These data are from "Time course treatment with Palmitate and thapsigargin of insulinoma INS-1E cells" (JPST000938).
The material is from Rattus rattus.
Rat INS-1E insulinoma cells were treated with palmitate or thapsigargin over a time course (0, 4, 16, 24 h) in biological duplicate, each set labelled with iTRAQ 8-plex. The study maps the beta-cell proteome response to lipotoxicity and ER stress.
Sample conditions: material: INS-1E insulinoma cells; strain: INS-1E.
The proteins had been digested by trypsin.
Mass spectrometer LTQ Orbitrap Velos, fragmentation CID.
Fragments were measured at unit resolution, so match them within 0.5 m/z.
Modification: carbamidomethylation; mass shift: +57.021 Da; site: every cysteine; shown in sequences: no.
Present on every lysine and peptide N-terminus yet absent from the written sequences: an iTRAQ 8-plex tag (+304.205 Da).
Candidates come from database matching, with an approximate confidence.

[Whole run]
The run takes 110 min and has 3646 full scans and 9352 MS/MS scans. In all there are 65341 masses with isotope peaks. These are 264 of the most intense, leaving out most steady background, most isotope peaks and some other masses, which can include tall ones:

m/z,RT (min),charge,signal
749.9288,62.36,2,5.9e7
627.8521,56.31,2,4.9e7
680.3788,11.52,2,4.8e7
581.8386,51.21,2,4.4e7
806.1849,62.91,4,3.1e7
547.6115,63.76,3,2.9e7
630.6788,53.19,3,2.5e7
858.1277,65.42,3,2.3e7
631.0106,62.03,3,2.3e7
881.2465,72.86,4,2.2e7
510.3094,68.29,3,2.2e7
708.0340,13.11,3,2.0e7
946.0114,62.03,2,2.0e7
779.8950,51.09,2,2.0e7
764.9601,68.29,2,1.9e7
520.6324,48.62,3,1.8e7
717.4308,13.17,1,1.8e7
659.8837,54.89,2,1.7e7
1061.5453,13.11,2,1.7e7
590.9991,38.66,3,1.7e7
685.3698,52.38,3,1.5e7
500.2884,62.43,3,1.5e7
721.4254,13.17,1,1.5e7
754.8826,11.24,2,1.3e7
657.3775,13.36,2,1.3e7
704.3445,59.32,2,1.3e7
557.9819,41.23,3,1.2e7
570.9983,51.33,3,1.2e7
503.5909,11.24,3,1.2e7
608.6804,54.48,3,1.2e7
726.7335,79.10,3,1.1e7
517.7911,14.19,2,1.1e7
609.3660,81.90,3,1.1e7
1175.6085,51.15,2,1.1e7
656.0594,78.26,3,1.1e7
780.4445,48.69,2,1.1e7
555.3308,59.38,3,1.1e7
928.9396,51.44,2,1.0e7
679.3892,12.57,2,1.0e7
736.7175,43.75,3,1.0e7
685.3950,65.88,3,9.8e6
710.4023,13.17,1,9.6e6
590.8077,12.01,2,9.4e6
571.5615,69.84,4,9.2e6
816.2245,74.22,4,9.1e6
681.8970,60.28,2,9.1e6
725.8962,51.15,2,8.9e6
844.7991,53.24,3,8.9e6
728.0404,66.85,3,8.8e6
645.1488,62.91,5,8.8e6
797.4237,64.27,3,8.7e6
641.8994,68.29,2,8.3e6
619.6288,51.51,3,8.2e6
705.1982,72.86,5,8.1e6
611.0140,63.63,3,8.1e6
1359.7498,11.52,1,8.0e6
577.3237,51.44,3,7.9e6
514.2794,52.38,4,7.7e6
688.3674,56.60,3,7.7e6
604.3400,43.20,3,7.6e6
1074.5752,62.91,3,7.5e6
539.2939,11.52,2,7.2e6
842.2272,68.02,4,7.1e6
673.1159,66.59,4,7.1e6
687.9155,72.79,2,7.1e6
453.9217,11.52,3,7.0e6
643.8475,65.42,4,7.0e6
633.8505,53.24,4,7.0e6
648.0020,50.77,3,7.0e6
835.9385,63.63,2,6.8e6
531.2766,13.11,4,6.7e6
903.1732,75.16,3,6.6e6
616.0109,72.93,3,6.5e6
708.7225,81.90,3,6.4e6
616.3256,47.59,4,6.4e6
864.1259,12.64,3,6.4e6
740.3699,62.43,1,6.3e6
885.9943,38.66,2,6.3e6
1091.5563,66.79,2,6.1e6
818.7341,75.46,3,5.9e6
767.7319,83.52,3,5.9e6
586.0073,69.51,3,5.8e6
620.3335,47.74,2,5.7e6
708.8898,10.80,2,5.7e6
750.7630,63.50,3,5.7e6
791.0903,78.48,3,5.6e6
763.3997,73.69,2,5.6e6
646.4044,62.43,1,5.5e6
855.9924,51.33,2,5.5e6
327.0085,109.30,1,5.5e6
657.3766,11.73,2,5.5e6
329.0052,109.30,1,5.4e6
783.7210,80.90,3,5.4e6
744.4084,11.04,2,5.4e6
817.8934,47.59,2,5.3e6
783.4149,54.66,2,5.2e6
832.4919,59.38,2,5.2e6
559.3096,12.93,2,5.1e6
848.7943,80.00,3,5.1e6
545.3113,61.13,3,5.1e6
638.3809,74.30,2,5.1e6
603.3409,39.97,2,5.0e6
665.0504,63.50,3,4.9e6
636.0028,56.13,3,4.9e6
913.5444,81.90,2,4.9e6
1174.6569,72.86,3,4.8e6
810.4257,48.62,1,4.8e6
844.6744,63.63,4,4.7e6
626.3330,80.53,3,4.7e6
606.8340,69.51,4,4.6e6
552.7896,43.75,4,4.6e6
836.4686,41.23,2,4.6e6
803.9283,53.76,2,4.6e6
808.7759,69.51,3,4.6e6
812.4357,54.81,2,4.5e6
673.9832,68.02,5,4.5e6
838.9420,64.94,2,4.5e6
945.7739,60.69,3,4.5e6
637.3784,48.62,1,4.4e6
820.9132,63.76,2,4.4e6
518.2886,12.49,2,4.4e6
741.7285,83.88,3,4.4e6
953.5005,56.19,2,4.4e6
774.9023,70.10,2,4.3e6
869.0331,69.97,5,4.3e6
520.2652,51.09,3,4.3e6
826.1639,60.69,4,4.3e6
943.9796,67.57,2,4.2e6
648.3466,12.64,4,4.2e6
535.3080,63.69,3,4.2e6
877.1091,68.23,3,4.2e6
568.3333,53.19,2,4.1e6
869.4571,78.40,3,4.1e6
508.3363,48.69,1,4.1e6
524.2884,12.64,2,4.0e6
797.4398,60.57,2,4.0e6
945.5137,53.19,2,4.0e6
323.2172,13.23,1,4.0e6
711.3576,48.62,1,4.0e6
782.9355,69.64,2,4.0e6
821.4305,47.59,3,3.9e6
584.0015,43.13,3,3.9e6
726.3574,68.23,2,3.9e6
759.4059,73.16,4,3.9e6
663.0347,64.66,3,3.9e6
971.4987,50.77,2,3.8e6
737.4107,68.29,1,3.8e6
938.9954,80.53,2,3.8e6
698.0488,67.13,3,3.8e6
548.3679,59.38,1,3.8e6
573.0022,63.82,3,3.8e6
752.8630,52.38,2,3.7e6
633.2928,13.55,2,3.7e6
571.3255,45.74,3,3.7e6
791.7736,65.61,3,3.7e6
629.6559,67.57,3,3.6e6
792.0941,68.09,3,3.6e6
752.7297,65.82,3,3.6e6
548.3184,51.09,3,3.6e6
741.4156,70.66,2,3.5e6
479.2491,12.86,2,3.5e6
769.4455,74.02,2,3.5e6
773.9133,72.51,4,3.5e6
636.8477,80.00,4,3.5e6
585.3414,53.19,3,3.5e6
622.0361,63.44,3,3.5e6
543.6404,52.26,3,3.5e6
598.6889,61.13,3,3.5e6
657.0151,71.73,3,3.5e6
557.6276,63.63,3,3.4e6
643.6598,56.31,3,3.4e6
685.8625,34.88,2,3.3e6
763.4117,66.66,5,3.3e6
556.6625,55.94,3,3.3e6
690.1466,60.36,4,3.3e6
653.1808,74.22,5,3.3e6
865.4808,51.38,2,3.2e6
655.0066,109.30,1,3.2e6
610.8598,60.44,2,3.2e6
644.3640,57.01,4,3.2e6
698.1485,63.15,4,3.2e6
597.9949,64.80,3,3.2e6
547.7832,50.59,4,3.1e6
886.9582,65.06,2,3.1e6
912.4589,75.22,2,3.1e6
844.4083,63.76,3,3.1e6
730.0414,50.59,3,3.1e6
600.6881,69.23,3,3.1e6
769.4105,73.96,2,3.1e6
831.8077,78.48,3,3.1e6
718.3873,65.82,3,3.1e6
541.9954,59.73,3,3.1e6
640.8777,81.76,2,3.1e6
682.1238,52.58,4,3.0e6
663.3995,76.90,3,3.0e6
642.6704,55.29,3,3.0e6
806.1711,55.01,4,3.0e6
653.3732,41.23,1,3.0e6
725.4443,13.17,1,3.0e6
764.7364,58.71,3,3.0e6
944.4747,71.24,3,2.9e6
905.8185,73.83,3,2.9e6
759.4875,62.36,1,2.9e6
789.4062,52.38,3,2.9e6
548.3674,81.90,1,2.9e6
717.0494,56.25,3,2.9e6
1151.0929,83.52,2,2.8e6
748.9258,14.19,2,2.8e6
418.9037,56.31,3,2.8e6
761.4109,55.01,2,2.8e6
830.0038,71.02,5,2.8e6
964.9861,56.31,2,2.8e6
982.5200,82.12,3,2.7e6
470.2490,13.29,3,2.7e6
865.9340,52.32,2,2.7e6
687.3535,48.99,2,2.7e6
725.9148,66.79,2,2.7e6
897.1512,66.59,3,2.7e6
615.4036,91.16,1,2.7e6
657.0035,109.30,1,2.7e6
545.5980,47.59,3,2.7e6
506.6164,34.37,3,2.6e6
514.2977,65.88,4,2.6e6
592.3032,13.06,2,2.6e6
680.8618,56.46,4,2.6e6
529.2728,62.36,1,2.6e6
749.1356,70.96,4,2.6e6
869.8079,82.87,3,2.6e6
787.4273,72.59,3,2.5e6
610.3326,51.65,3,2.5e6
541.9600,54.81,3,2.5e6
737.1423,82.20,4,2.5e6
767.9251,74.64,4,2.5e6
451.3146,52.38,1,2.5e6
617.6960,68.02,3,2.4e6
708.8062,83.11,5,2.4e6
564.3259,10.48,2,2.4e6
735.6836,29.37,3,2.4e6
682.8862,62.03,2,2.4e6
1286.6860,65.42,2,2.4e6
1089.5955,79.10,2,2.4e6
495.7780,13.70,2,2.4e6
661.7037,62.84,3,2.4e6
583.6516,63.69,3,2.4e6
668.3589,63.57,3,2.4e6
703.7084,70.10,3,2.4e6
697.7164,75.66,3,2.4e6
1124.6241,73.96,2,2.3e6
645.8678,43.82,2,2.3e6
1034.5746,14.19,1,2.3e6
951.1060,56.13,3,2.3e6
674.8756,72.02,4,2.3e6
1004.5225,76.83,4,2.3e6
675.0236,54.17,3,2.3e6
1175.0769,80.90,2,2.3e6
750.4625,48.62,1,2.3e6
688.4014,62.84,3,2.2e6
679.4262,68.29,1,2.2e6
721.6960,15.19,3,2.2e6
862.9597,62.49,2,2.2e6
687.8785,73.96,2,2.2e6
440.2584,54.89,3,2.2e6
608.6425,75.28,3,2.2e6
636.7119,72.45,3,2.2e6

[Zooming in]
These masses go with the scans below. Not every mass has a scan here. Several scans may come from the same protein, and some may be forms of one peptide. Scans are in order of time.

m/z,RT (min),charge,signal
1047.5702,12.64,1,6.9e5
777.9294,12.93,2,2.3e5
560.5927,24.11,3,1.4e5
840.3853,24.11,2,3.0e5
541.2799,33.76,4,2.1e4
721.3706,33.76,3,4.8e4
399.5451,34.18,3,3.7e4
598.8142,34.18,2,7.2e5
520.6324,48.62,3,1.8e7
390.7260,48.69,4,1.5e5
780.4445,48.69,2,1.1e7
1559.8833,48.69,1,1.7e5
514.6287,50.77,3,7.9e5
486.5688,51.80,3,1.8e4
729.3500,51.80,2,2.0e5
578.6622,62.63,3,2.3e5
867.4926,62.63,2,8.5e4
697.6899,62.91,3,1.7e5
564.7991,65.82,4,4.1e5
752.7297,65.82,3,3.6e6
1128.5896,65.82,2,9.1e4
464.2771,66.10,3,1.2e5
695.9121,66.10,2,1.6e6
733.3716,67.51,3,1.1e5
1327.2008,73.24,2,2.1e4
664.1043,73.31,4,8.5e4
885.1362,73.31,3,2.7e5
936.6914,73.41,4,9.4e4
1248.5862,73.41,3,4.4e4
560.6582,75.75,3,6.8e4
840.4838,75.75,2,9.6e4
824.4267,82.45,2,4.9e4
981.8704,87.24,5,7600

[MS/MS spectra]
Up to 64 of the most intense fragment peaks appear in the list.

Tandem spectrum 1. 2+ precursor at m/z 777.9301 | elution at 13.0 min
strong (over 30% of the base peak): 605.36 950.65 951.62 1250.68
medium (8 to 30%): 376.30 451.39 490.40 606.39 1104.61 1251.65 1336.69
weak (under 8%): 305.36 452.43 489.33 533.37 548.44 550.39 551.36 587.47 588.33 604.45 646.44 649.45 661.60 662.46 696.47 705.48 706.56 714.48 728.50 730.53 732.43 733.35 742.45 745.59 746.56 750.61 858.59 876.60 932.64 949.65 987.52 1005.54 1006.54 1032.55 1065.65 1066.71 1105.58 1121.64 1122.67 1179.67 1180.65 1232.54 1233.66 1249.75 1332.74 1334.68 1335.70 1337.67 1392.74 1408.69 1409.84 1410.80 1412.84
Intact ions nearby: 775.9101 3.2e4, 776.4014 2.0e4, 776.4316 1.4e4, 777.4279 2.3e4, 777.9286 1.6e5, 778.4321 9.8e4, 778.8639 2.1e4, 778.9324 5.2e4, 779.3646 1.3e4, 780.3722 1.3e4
Top hit: ANDPSSEVK, 0.99
Protein: Zinc finger protein 275 (Zfp275, D3ZRH5, Rattus norvegicus)
Assigned peaks: {"451.39": "y1", "550.39": "y2", "950.65": "y6", "1065.65": "y7", "1179.67": "y8", "376.30": "b1", "490.40": "b2", "605.36": "b3", "1005.54": "b7", "1104.61": "b8", "932.64": "y6-H2O", "587.47": "b3-H2O", "588.33": "b3-NH3", "987.52": "b7-H2O", "452.43": "y1 M+1", "551.36": "y2 M+1", "606.39": "b3 M+1", "951.62": "y6 M+1", "1006.54": "b7 M+1", "1066.71": "y7 M+1", "1105.58": "b8 M+1", "1180.65": "y8 M+1"}

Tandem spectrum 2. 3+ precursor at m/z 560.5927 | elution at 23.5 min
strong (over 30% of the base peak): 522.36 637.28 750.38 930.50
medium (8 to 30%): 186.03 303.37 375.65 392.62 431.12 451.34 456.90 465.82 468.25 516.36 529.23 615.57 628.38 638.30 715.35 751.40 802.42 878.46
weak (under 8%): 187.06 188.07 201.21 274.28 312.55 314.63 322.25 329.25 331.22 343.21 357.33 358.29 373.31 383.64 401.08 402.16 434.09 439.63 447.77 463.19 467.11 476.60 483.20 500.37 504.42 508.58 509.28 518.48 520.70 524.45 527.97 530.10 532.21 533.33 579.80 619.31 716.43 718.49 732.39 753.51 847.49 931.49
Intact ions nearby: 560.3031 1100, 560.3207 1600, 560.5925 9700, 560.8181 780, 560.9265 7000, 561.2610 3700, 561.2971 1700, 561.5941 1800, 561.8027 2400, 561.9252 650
Top hit: YCSSQIDAEM[+15.9949]R, 0.99
Protein: Vitamin D-binding protein (Gc, P04276, Rattus norvegicus)
Assigned peaks: {"322.25": "y2", "451.34": "y3", "637.28": "y5", "750.38": "y6", "375.65": "y6^2", "878.46": "y7", "468.25": "b1", "628.38": "b2", "715.35": "b3", "802.42": "b4", "930.50": "b5", "465.82": "b5^2", "579.80": "b7^2", "615.57": "b8^2", "753.51": "b10^2", "619.31": "y5-H2O", "732.39": "y6-H2O", "456.90": "b5-H2O^2", "522.36": "y4 or b6^2", "638.30": "y5 M+1", "716.43": "b3 M+1", "751.40": "y6 M+1", "931.49": "b5 M+1"}

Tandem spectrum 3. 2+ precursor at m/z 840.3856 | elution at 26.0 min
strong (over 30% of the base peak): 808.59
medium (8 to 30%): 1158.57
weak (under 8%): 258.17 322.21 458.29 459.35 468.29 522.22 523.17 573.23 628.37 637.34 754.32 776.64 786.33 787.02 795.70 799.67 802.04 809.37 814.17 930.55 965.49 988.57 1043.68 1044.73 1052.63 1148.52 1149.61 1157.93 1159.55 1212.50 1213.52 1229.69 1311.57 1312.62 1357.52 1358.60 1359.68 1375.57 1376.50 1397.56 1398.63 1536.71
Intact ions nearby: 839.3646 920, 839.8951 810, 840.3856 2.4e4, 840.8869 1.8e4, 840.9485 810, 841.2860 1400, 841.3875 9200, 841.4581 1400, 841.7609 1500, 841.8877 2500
The same neutral mass as scan 2, at another charge, but 2 min later. Shared peaks include scan 2's b1, b2, b5 and y2.
Top hit: YCSSQIDAEM[+15.9949]R, 0.99
Protein: Vitamin D-binding protein (Gc, P04276, Rattus norvegicus)
Assigned peaks: {"322.21": "y2", "522.22": "y4", "468.29": "b1", "628.37": "b2", "930.55": "b5", "1043.68": "b6", "1158.57": "b7", "1229.69": "b8", "1358.60": "b9", "523.17": "y4 M+1", "1044.73": "b6 M+1", "1159.55": "b7 M+1", "1359.68": "b9 M+1"}

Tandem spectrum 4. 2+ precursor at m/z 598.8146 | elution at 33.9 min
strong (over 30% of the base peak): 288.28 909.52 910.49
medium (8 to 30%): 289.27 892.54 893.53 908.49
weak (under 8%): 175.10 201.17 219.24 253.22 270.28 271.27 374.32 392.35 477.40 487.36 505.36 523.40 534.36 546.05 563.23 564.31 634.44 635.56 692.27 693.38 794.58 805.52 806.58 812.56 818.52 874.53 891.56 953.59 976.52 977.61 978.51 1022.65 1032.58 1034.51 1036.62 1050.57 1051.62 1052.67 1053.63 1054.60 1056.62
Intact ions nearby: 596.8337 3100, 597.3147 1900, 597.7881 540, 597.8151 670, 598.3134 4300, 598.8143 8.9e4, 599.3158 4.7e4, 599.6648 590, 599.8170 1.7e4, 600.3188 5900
Top hit: SIECDIR, 0.99
Protein: Marker of proliferation Ki-67 (Mki67, D4A0Y6, Rattus norvegicus)
Assigned peaks: {"175.10": "y1", "288.28": "y2", "563.23": "y4", "692.27": "y5", "805.52": "y6", "392.35": "b1", "505.36": "b2", "634.44": "b3", "909.52": "b5", "1022.65": "b6", "271.27": "y2-NH3", "487.36": "b2-H2O", "891.56": "b5-H2O", "892.54": "b5-NH3", "564.31": "y4 M+1", "635.56": "b3 M+1", "693.38": "y5 M+1", "806.58": "y6 M+1", "893.53": "b5-NH3 M+1", "910.49": "b5 M+1"}

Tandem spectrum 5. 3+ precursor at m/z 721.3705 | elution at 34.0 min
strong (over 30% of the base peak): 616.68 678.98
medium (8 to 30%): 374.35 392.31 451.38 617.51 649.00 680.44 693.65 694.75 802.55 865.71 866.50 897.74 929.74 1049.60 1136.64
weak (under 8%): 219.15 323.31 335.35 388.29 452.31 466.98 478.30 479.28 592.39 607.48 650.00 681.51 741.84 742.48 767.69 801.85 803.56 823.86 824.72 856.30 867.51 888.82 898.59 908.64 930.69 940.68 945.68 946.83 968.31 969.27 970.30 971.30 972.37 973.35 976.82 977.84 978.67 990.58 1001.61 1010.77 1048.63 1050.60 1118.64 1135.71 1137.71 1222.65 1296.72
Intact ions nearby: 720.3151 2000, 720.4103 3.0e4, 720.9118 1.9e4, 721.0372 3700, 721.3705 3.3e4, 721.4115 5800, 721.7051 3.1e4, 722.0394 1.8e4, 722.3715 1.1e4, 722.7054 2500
Top hit: M[+15.9949]LDADGNEM[+15.9949]IERK, 0.90
Protein: Calcium uptake protein 2, mitochondrial (Micu2, F1LMJ8, Rattus norvegicus)
Assigned peaks: {"451.38": "y1", "607.48": "y2", "1296.72": "y8", "649.00": "y8^2", "741.84": "y10^2", "680.44": "b3", "866.50": "b5", "978.67": "y5-H2O", "681.51": "b3 M+1", "867.51": "b5 M+1"}

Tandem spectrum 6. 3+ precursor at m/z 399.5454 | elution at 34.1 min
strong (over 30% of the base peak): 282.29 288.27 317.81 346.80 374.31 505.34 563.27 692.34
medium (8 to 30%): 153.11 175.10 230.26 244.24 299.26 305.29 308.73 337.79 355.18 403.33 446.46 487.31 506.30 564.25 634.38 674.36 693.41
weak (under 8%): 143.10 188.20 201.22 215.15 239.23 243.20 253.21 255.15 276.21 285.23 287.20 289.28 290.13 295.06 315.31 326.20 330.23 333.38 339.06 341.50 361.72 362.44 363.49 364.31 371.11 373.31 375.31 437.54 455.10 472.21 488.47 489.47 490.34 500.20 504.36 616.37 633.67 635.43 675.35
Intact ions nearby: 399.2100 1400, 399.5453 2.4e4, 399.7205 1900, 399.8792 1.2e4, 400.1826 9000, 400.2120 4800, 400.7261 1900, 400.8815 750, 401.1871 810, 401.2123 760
Same neutral mass as scan 4, in a different charge state and at about the same time. Recurring here: that scan's b2, b3, y1, y2, y4 and y5.
Top hit: SIECDIR, 0.99
Protein: Marker of proliferation Ki-67 (Mki67, D4A0Y6, Rattus norvegicus)
Assigned peaks: {"175.10": "y1", "288.27": "y2", "563.27": "y4", "282.29": "y4^2", "692.34": "y5", "346.80": "y5^2", "505.34": "b2", "634.38": "b3", "317.81": "b3^2", "337.79": "y5-H2O^2", "487.31": "b2-H2O", "616.37": "b3-H2O", "446.46": "b5-H2O^2", "403.33": "y3 or y6^2", "488.47": "b2-H2O M+1", "506.30": "b2 M+1", "564.25": "y4 M+1", "635.43": "b3 M+1", "693.41": "y5 M+1"}

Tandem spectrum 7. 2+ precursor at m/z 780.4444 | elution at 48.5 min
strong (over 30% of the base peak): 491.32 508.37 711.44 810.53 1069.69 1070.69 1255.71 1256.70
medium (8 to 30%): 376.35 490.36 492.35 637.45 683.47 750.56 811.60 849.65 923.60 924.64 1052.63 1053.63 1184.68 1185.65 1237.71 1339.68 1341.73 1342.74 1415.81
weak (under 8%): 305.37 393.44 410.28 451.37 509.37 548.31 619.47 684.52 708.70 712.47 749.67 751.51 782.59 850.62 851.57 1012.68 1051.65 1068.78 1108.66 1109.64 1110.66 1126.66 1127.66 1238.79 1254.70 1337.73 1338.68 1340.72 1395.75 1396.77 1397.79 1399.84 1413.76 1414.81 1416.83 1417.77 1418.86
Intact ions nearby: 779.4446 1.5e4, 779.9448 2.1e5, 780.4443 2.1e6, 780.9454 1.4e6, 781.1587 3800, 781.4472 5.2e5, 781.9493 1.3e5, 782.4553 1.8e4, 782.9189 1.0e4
Top hit: ADGYVLEGK, 0.99
Protein: Small ribosomal subunit protein eS8 (Rps8, P62243, Rattus norvegicus)
Assigned peaks: {"451.37": "y1", "508.37": "y2", "637.45": "y3", "750.56": "y4", "849.65": "y5", "1012.68": "y6", "1069.69": "y7", "1184.68": "y8", "376.35": "b1", "491.32": "b2", "548.31": "b3", "711.44": "b4", "810.53": "b5", "923.60": "b6", "1052.63": "b7", "1109.64": "b8", "490.36": "y2-H2O", "619.47": "y3-H2O", "1051.65": "y7-H2O", "683.47": "a4", "782.59": "a5", "492.35": "b2 M+1", "509.37": "y2 M+1", "712.47": "b4 M+1", "751.51": "y4 M+1", "811.60": "b5 M+1", "850.62": "y5 M+1", "924.64": "b6 M+1", "1053.63": "b7 M+1", "1070.69": "y7 M+1", "1110.66": "b8 M+1", "1185.65": "y8 M+1"}

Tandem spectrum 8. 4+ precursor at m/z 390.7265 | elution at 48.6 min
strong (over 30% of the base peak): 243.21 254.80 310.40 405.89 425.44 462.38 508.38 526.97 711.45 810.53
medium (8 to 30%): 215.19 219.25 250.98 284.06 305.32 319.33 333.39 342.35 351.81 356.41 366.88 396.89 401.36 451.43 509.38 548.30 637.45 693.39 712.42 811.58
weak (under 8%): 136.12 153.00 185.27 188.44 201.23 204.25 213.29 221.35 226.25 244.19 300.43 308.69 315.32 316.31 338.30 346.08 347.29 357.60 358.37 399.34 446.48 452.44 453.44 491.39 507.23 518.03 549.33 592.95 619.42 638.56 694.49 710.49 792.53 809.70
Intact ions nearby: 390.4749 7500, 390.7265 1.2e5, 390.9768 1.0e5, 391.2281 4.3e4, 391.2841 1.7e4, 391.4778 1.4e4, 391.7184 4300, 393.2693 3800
Same neutral mass as scan 7, at another charge and at about the same time. Recurring here: that scan's b3, b4, b5, y1, y2 and y3.
Top hit: ADGYVLEGK, 0.99
Protein: Small ribosomal subunit protein eS8 (Rps8, P62243, Rattus norvegicus)
Assigned peaks: {"451.43": "y1", "226.25": "y1^2", "508.38": "y2", "254.80": "y2^2", "637.45": "y3", "319.33": "y3^2", "425.44": "y5^2", "592.95": "y8^2", "548.30": "b3", "711.45": "b4", "356.41": "b4^2", "810.53": "b5", "405.89": "b5^2", "462.38": "b6^2", "526.97": "b7^2", "619.42": "y3-H2O", "366.88": "y4-H2O^2", "693.39": "b4-H2O", "792.53": "b5-H2O", "396.89": "b5-H2O^2", "136.12": "imm Y", "452.44": "y1 M+1", "509.38": "y2 M+1", "549.33": "b3 M+1", "638.56": "y3 M+1", "694.49": "b4-H2O M+1", "712.42": "b4 M+1", "811.58": "b5 M+1"}

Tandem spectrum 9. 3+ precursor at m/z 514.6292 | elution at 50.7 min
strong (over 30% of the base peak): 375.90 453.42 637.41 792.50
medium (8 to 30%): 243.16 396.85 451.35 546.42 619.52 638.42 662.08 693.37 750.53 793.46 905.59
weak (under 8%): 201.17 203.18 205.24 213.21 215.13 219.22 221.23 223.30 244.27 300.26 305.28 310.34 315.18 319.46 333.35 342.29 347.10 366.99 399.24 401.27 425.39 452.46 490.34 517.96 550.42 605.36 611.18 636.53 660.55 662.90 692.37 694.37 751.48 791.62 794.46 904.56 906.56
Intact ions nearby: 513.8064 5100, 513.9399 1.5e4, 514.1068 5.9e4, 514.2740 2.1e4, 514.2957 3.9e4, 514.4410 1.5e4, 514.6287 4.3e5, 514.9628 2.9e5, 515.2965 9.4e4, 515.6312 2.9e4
Relative to scan 7, this peptide measures about 18.01 Da lighter. Shared peaks include that scan's y1, y3 and y4. Shifted by that mass: scan 7's b4 to 693.37, b5 to 792.50, b6 to 905.59.
Top hit: AD[-18.0106]GYVLEGK, 0.85
Protein: Small ribosomal subunit protein eS8 (Rps8, P62243, Rattus norvegicus)
Assigned peaks: {"451.35": "y1", "637.41": "y3", "750.53": "y4", "375.90": "y4^2", "693.37": "b4", "792.50": "b5", "396.85": "b5^2", "905.59": "b6", "453.42": "b6^2", "517.96": "b7^2", "546.42": "b8^2", "490.34": "y2-H2O", "452.46": "y1 M+1", "638.42": "y3 M+1", "694.37": "b4 M+1", "751.48": "y4 M+1", "793.46": "b5 M+1", "906.56": "b6 M+1"}

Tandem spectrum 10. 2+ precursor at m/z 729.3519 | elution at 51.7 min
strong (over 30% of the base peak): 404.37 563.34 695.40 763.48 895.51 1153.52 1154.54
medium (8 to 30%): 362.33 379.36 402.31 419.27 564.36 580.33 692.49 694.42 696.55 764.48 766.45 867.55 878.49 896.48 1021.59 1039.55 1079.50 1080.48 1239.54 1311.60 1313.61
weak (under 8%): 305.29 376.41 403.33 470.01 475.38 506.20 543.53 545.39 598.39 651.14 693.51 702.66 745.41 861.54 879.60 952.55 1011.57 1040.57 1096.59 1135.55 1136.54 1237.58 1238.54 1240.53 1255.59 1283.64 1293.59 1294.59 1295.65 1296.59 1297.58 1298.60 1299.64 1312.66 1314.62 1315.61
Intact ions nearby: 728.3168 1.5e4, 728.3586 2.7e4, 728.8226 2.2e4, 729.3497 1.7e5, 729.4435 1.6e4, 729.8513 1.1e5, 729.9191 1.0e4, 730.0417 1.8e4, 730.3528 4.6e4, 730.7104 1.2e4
Top hit: GW[+31.9898]DAEGSPFR, 0.90
Protein: NudC domain containing 3 (Nudcd3, A0A8I6A4I4, Rattus norvegicus)
Assigned peaks: {"419.27": "y3", "506.20": "y4", "563.34": "y5", "692.49": "y6", "763.48": "y7", "878.49": "y8", "1096.59": "y9", "362.33": "b1", "580.33": "b2", "695.40": "b3", "766.45": "b4", "895.51": "b5", "952.55": "b6", "1039.55": "b7", "1136.54": "b8", "1283.64": "b9", "305.29": "y2-NH3", "402.31": "y3-NH3", "545.39": "y5-H2O", "745.41": "y7-H2O", "861.54": "y8-NH3", "1079.50": "y9-NH3", "1021.59": "b7-H2O", "1011.57": "a7", "564.36": "y5 M+1", "696.55": "b3 M+1", "764.48": "y7 M+1", "879.60": "y8 M+1", "896.48": "b5 M+1", "1040.57": "b7 M+1", "1080.48": "y9-NH3 M+1"}

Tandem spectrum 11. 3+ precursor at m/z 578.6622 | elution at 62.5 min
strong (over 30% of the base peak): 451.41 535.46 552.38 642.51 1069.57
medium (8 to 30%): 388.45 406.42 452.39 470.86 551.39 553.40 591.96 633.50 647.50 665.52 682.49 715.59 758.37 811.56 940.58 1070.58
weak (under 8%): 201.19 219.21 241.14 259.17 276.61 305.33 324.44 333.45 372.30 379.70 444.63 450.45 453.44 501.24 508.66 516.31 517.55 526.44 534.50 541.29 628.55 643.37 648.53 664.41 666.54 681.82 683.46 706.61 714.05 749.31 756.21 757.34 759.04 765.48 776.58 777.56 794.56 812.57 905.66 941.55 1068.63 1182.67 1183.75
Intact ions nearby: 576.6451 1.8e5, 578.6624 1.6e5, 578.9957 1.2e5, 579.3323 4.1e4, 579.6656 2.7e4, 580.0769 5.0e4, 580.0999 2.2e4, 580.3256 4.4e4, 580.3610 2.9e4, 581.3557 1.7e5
Top hit: TYLEEELTK, 0.99
Protein: Inositol-trisphosphate 3-kinase A (Itpka, P17105, Rattus norvegicus) (or a close relative)
Assigned peaks: {"451.41": "y1", "552.38": "y2", "665.52": "y3", "794.56": "y4", "682.49": "b3", "811.56": "b4", "940.58": "b5", "470.86": "b5^2", "1069.57": "b6", "535.46": "b6^2", "1182.67": "b7", "591.96": "b7^2", "642.51": "b8^2", "534.50": "y2-H2O", "647.50": "y3-H2O", "776.58": "y4-H2O", "551.39": "b2-H2O", "633.50": "b8-H2O^2", "406.42": "b1 or b4^2", "452.39": "y1 M+1", "553.40": "y2 M+1", "666.54": "y3 M+1", "683.46": "b3 M+1", "812.57": "b4 M+1", "941.55": "b5 M+1", "1070.58": "b6 M+1", "1183.75": "b7 M+1"}

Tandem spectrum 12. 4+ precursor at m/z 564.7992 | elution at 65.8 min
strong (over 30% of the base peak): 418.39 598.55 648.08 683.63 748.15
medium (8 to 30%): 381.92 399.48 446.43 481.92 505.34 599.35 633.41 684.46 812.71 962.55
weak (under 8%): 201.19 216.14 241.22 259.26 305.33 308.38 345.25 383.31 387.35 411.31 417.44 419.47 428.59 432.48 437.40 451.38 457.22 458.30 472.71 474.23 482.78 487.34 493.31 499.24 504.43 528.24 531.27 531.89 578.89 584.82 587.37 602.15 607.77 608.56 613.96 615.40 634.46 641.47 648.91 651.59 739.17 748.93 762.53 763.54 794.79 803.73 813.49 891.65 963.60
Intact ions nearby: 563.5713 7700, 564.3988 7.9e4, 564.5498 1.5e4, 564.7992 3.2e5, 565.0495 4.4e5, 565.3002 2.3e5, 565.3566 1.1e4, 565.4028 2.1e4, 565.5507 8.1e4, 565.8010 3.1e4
Top hit: LSQEEAVPADLSALESHR, 0.99
Protein: Microtubule-actin cross-linking factor 1 (Macf1, D3ZHV2, Rattus norvegicus)
Assigned peaks: {"528.24": "y4", "598.55": "y11^2", "399.48": "y11^3", "648.08": "y12^2", "683.63": "y13^2", "748.15": "y14^2", "812.71": "y15^2", "418.39": "b1", "505.34": "b2", "633.41": "b3", "762.53": "b4", "381.92": "b4^2", "891.65": "b5", "446.43": "b5^2", "962.55": "b6", "481.92": "b6^2", "487.34": "b2-H2O", "419.47": "b1 M+1", "634.46": "b3 M+1", "763.54": "b4 M+1", "963.60": "b6 M+1"}

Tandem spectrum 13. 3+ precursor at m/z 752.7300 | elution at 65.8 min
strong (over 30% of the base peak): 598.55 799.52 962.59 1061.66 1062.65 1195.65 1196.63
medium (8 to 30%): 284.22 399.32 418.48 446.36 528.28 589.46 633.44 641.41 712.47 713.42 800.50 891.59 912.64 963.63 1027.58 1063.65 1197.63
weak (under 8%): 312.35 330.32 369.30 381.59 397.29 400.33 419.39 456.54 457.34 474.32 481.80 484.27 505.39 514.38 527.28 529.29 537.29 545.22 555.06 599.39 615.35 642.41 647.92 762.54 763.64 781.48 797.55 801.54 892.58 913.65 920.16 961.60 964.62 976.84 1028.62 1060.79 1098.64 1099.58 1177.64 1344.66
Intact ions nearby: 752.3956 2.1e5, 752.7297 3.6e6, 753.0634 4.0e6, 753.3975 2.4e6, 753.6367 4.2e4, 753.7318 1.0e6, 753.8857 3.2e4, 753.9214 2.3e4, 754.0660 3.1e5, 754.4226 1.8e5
The same neutral mass as scan 12, at another charge and at about the same time. The peaks in common include that scan's b3, b4, b5, b5^2, b6, y4, y11^2 and y12^2.
Top hit: LSQEEAVPADLSALESHR, 0.99
Protein: Microtubule-actin cross-linking factor 1 (Macf1, D3ZHV2, Rattus norvegicus)
Assigned peaks: {"312.35": "y2", "399.32": "y3", "528.28": "y4", "641.41": "y5", "712.47": "y6", "799.52": "y7", "912.64": "y8", "1027.58": "y9", "514.38": "y9^2", "1098.64": "y10", "1195.65": "y11", "598.55": "y11^2", "647.92": "y12^2", "920.16": "y17^2", "418.48": "b1", "505.39": "b2", "633.44": "b3", "762.54": "b4", "891.59": "b5", "446.36": "b5^2", "962.59": "b6", "1061.66": "b7", "1344.66": "b10", "781.48": "y7-H2O", "1177.64": "y11-H2O", "589.46": "y11-H2O^2", "419.39": "b1 M+1", "529.29": "y4 M+1", "642.41": "y5 M+1", "713.42": "y6 M+1", "763.64": "b4 M+1", "800.50": "y7 M+1", "892.58": "b5 M+1", "913.65": "y8 M+1", "963.63": "b6 M+1", "1028.62": "y9 M+1", "1062.65": "b7 M+1", "1099.58": "y10 M+1", "1196.63": "y11 M+1"}

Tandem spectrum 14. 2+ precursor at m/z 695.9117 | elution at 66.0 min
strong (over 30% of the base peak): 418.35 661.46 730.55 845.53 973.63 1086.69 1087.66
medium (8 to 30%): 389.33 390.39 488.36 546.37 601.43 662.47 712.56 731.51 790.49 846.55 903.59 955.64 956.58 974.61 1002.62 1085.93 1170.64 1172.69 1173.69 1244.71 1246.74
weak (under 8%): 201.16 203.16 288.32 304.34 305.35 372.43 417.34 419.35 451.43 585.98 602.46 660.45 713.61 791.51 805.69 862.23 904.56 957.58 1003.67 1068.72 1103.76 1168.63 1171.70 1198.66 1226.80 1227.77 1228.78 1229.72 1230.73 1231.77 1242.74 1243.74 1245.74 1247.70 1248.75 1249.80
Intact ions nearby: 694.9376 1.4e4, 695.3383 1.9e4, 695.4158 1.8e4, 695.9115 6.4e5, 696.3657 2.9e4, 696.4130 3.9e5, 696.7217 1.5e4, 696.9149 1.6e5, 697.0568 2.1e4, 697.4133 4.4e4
Top hit: LQDELVTLR, 0.99
Protein: Microtubule-actin cross-linking factor 1 (Macf1, D3ZHV2, Rattus norvegicus)
Assigned peaks: {"288.32": "y2", "389.33": "y3", "488.36": "y4", "601.43": "y5", "730.55": "y6", "845.53": "y7", "973.63": "y8", "418.35": "b1", "546.37": "b2", "661.46": "b3", "790.49": "b4", "903.59": "b5", "1002.62": "b6", "1103.76": "b7", "712.56": "y6-H2O", "955.64": "y8-H2O", "1086.69": "b7-NH3", "390.39": "a1", "419.35": "b1 M+1", "602.46": "y5 M+1", "662.47": "b3 M+1", "713.61": "y6-H2O M+1", "731.51": "y6 M+1", "791.51": "b4 M+1", "846.55": "y7 M+1", "904.56": "b5 M+1", "974.61": "y8 M+1", "1003.67": "b6 M+1", "1087.66": "b7-NH3 M+1"}

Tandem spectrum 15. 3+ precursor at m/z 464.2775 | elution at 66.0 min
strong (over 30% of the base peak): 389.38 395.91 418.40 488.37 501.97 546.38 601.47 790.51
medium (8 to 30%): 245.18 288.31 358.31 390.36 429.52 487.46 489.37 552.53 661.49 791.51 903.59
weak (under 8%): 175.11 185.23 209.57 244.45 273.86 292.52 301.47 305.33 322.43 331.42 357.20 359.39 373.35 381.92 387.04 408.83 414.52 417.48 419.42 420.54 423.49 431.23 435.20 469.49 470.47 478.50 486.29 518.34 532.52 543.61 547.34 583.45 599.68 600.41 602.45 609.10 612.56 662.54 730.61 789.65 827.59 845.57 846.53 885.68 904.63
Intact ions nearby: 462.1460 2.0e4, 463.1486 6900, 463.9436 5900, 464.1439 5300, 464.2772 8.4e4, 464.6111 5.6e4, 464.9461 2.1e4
The same neutral mass as scan 14, in a different charge state and at about the same time. Recurring here: scan 14's b4, b5, y2, y3, y4, y5, y6 and y7.
Top hit: LQDELVTLR, 0.99
Protein: Microtubule-actin cross-linking factor 1 (Macf1, D3ZHV2, Rattus norvegicus)
Assigned peaks: {"175.11": "y1", "288.31": "y2", "389.38": "y3", "488.37": "y4", "601.47": "y5", "301.47": "y5^2", "730.61": "y6", "845.57": "y7", "423.49": "y7^2", "487.46": "y8^2", "418.40": "b1", "546.38": "b2", "661.49": "b3", "790.51": "b4", "395.91": "b4^2", "903.59": "b5", "501.97": "b6^2", "552.53": "b7^2", "419.42": "b1 M+1", "489.37": "y4 M+1", "547.34": "b2 M+1", "602.45": "y5 M+1", "662.54": "b3 M+1", "791.51": "b4 M+1", "846.53": "y7 M+1", "904.63": "b5 M+1"}

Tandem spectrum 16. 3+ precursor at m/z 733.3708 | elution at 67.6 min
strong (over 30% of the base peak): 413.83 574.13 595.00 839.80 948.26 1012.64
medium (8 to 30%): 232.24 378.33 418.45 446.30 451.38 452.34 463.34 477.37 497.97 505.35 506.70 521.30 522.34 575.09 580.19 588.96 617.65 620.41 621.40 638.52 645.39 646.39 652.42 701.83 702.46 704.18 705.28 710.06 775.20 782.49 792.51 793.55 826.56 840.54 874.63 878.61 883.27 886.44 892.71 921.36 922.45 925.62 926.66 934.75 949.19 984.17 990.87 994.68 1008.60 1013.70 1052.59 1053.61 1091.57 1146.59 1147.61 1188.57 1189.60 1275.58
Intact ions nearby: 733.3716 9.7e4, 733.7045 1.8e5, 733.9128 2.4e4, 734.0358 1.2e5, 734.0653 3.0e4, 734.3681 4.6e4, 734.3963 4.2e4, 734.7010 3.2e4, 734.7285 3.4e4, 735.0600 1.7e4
Top hit: no peptide assigned

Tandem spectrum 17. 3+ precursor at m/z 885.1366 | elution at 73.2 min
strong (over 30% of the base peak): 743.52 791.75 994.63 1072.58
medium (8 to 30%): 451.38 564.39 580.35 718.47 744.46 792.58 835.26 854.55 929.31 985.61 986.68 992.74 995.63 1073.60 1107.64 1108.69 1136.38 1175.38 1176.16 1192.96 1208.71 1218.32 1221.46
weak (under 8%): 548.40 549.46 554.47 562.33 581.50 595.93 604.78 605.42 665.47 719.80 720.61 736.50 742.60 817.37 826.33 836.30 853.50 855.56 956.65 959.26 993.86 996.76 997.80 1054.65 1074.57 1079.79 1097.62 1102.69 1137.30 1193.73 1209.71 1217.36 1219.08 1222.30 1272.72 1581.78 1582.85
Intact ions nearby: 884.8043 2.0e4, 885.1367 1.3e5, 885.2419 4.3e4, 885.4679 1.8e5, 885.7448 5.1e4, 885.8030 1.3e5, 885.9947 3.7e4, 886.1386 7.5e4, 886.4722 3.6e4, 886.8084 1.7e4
Top hit: VENAYILTCNVSLEYEK, 0.99
Protein: T-complex protein 1 subunit zeta (Cct6a, F7ELS2, Rattus norvegicus)
Assigned peaks: {"451.38": "y1", "580.35": "y2", "743.52": "y3", "985.61": "y5", "1072.58": "y6", "718.47": "b4", "994.63": "b6", "1107.64": "b7", "1208.71": "b8", "1581.78": "b11", "791.75": "b11^2", "835.26": "b12^2", "562.33": "y2-H2O", "854.55": "y4-H2O", "1054.65": "y6-H2O", "595.93": "b8-H2O^2", "853.50": "a5", "581.50": "y2 M+1", "744.46": "y3 M+1", "995.63": "b6 M+1", "1073.60": "y6 M+1", "1108.69": "b7 M+1", "1209.71": "b8 M+1", "1582.85": "b11 M+1"}

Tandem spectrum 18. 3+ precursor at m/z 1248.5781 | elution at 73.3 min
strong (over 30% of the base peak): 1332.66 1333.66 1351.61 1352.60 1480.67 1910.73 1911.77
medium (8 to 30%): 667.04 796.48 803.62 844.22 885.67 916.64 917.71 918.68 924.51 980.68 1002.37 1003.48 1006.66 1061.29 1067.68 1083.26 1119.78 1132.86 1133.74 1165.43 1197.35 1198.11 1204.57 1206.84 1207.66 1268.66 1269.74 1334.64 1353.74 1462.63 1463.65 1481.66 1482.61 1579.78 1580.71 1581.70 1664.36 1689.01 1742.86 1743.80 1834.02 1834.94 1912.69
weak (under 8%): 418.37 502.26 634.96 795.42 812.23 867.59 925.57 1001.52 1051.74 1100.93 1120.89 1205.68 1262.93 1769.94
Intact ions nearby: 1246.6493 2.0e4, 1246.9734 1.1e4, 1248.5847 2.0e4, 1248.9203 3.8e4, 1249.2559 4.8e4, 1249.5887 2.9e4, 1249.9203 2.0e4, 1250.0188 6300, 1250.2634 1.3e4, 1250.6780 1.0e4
Top hit: LCM[+15.9949]AALSHQPQEFPAYVEPTNDEICEAFR, 0.99
Protein: Vitamin D-binding protein (Gc, P04276, Rattus norvegicus)
Assigned peaks: {"795.42": "y6", "924.51": "y7", "1351.61": "y11", "1480.67": "y12", "1579.78": "y13", "1742.86": "y14", "1910.73": "y16", "1206.84": "y20^2", "418.37": "b1", "796.48": "b4", "867.59": "b5", "980.68": "b6", "1067.68": "b7", "1204.57": "b8", "1332.66": "b9", "667.04": "b9^2", "844.22": "b12^2", "1834.02": "b13", "917.71": "b13^2", "1001.52": "b15^2", "1083.26": "b16^2", "1132.86": "b17^2", "1197.35": "b18^2", "1462.63": "y12-H2O", "1463.65": "y12-NH3", "925.57": "y7 M+1", "1205.68": "b8 M+1", "1333.66": "b9 M+1", "1352.60": "y11 M+1", "1481.66": "y12 M+1", "1580.71": "y13 M+1", "1743.80": "y14 M+1", "1834.94": "b13 M+1", "1911.77": "y16 M+1"}

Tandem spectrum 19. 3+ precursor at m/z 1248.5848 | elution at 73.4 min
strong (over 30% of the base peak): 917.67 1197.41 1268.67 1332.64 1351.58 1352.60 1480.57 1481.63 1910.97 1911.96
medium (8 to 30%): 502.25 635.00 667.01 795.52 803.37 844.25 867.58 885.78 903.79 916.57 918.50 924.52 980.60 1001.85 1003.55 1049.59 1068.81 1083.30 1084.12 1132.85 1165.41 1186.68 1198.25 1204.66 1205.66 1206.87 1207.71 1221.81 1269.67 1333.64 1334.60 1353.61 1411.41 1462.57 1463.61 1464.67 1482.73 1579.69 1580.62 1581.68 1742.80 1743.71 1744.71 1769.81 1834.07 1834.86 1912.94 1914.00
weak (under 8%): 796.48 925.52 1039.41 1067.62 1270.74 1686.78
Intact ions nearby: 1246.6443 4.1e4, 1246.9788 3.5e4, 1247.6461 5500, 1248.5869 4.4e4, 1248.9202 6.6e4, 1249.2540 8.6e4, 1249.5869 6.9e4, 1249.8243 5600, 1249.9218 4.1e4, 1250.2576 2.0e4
The same precursor as scan 18 and at about the same time. Shared peaks include that scan's y6, y7, y11, y12, y13, y14, y16 and y20^2.
Top hit: LCM[+15.9949]AALSHQPQEFPAYVEPTNDEICEAFR, 0.99
Protein: Vitamin D-binding protein (Gc, P04276, Rattus norvegicus)
Assigned peaks: {"795.52": "y6", "924.52": "y7", "1039.41": "y8", "1351.58": "y11", "1480.57": "y12", "1579.69": "y13", "1742.80": "y14", "1910.97": "y16", "1206.87": "y20^2", "867.58": "b5", "980.60": "b6", "1067.62": "b7", "1204.66": "b8", "1332.64": "b9", "667.01": "b9^2", "1686.78": "b12", "844.25": "b12^2", "1834.07": "b13", "917.67": "b13^2", "1001.85": "b15^2", "1083.30": "b16^2", "1132.85": "b17^2", "1197.41": "b18^2", "1462.57": "y12-H2O", "1463.61": "y12-NH3", "1049.59": "b7-H2O", "1186.68": "b8-H2O", "925.52": "y7 M+1", "1333.64": "b9 M+1", "1352.60": "y11 M+1", "1464.67": "y12-NH3 M+1", "1481.63": "y12 M+1", "1580.62": "y13 M+1", "1743.71": "y14 M+1", "1911.96": "y16 M+1"}

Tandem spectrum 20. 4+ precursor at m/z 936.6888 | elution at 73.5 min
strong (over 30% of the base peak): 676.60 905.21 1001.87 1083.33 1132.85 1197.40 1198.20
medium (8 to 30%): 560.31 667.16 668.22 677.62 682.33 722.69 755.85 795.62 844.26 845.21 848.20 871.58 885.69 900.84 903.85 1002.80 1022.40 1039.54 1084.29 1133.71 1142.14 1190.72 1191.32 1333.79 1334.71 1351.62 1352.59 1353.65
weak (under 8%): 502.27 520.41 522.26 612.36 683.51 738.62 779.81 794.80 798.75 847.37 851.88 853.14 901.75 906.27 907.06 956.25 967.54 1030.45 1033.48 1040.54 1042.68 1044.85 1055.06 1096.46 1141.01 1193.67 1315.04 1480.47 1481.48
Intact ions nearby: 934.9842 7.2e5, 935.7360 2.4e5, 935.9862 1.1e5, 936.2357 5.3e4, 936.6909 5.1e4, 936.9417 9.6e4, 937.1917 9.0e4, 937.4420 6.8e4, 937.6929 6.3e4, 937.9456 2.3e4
Same neutral mass as scan 19, at another charge and at about the same time. The peaks in common include that scan's b15^2, b16^2, b17^2, b18^2, y6, y8, y11 and y12.
Top hit: LCM[+15.9949]AALSHQPQEFPAYVEPTNDEICEAFR, 0.90
Protein: Vitamin D-binding protein (Gc, P04276, Rattus norvegicus)
Assigned peaks: {"522.26": "y4", "682.33": "y5", "795.62": "y6", "1039.54": "y8", "520.41": "y8^2", "1351.62": "y11", "676.60": "y11^2", "1480.47": "y12", "956.25": "y16^2", "667.16": "b9^2", "844.26": "b12^2", "1001.87": "b15^2", "1083.33": "b16^2", "1132.85": "b17^2", "1197.40": "b18^2", "1022.40": "y8-NH3", "1334.71": "y11-NH3", "560.31": "b2-H2O", "683.51": "y5 M+1", "1040.54": "y8 M+1", "1352.59": "y11 M+1"}

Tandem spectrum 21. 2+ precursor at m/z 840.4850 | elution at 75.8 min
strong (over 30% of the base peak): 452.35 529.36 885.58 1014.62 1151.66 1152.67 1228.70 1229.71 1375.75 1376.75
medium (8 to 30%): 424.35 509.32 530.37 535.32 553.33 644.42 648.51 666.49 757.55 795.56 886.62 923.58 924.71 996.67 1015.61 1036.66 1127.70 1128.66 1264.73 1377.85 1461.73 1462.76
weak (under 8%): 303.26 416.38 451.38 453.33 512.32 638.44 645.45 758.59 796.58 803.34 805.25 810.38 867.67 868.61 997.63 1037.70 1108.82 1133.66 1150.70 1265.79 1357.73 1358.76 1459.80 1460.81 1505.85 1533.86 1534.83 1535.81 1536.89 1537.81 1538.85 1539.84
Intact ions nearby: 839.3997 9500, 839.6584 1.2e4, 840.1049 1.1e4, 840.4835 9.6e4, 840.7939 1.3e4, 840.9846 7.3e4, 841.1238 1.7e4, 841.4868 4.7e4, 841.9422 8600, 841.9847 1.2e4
Top hit: FTIEQIDLLQR, 0.99
Protein: Homeobox containing 1 (Hmbox1, A0A8I5Y5F7, Rattus norvegicus)
Assigned peaks: {"303.26": "y2", "416.38": "y3", "529.36": "y4", "644.42": "y5", "757.55": "y6", "885.58": "y7", "1014.62": "y8", "1127.70": "y9", "1228.70": "y10", "452.35": "b1", "553.33": "b2", "666.49": "b3", "795.56": "b4", "923.58": "b5", "1036.66": "b6", "1151.66": "b7", "1264.73": "b8", "1505.85": "b10", "512.32": "y4-NH3", "867.67": "y7-H2O", "868.61": "y7-NH3", "996.67": "y8-H2O", "535.32": "b2-H2O", "648.51": "b3-H2O", "1133.66": "b7-H2O", "424.35": "a1", "638.44": "a3", "453.33": "b1 M+1", "530.37": "y4 M+1", "645.45": "y5 M+1", "758.59": "y6 M+1", "796.58": "b4 M+1", "886.62": "y7 M+1", "924.71": "b5 M+1", "1015.61": "y8 M+1", "1037.70": "b6 M+1", "1128.66": "y9 M+1", "1152.67": "b7 M+1", "1229.71": "y10 M+1", "1265.79": "b8 M+1"}

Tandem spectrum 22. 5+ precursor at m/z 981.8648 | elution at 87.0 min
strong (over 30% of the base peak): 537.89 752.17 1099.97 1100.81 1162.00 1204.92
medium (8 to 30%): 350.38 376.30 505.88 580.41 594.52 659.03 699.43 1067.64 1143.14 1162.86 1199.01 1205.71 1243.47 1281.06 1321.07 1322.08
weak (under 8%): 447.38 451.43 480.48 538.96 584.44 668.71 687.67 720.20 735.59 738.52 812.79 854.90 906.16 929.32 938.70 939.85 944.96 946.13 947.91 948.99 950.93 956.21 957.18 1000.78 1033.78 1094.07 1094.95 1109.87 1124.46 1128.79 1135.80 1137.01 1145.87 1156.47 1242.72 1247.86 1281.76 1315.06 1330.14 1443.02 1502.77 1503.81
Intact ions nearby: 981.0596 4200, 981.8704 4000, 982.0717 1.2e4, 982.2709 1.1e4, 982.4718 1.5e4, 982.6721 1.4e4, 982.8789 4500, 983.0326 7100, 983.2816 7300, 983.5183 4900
Top hit: no reliable match

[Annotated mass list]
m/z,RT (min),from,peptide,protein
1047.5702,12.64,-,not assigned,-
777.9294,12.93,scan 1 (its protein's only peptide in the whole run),ANDPSSEVK,Zfp275 (rests on one peptide)
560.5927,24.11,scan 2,YCSSQIDAEM[+15.9949]R,Gc
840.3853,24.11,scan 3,YCSSQIDAEM[+15.9949]R,Gc
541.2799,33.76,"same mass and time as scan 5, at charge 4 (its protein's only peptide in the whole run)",M[+15.9949]LDADGNEM[+15.9949]IERK,Micu2 (rests on one peptide)
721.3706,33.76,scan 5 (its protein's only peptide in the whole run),M[+15.9949]LDADGNEM[+15.9949]IERK,Micu2 (rests on one peptide)
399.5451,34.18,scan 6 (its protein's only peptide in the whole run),SIECDIR,Mki67 (rests on one peptide)
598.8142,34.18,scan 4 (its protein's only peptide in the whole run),SIECDIR,Mki67 (rests on one peptide)
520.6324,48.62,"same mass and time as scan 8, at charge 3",ADGYVLEGK,Rps8
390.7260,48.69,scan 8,ADGYVLEGK,Rps8
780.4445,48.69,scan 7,ADGYVLEGK,Rps8
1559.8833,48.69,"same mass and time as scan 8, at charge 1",ADGYVLEGK,Rps8
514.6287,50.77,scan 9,AD[-18.0106]GYVLEGK,Rps8
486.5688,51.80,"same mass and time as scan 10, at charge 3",GW[+31.9898]DAEGSPFR,Nudcd3
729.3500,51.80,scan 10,GW[+31.9898]DAEGSPFR,Nudcd3
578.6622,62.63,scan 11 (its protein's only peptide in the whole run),TYLEEELTK,Itpka (or a close relative) (rests on one peptide)
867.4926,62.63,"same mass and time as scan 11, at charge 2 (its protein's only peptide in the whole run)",TYLEEELTK,Itpka (or a close relative) (rests on one peptide)
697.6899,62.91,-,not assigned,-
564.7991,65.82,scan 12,LSQEEAVPADLSALESHR,Macf1
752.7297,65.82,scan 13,LSQEEAVPADLSALESHR,Macf1
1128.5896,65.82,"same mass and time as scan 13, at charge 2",LSQEEAVPADLSALESHR,Macf1
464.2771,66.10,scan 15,LQDELVTLR,Macf1
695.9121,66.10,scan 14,LQDELVTLR,Macf1
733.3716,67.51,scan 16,not assigned,-
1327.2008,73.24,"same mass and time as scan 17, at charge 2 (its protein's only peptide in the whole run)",VENAYILTCNVSLEYEK,Cct6a (rests on one peptide)
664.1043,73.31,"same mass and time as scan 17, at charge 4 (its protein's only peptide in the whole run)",VENAYILTCNVSLEYEK,Cct6a (rests on one peptide)
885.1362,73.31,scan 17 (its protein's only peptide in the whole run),VENAYILTCNVSLEYEK,Cct6a (rests on one peptide)
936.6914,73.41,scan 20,LCM[+15.9949]AALSHQPQEFPAYVEPTNDEICEAFR,Gc
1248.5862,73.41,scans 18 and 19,LCM[+15.9949]AALSHQPQEFPAYVEPTNDEICEAFR,Gc
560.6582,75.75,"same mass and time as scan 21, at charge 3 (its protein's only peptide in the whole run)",FTIEQIDLLQR,Hmbox1 (rests on one peptide)
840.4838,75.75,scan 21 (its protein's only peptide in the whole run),FTIEQIDLLQR,Hmbox1 (rests on one peptide)
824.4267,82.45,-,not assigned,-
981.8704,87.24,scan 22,not assigned,-

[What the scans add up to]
- Scans 2, 3, 18, 19 and 20: 2 peptides of Vitamin D-binding protein (Gc, P04276, Rattus norvegicus). These scans cover residues 121-149 and 461-471 of its 476 residues.
- Scans 12, 13, 14 and 15: 2 peptides of Microtubule-actin cross-linking factor 1 (Macf1, D3ZHV2, Rattus norvegicus). These scans cover residues 512-520 and 1180-1197 of its 5430 residues.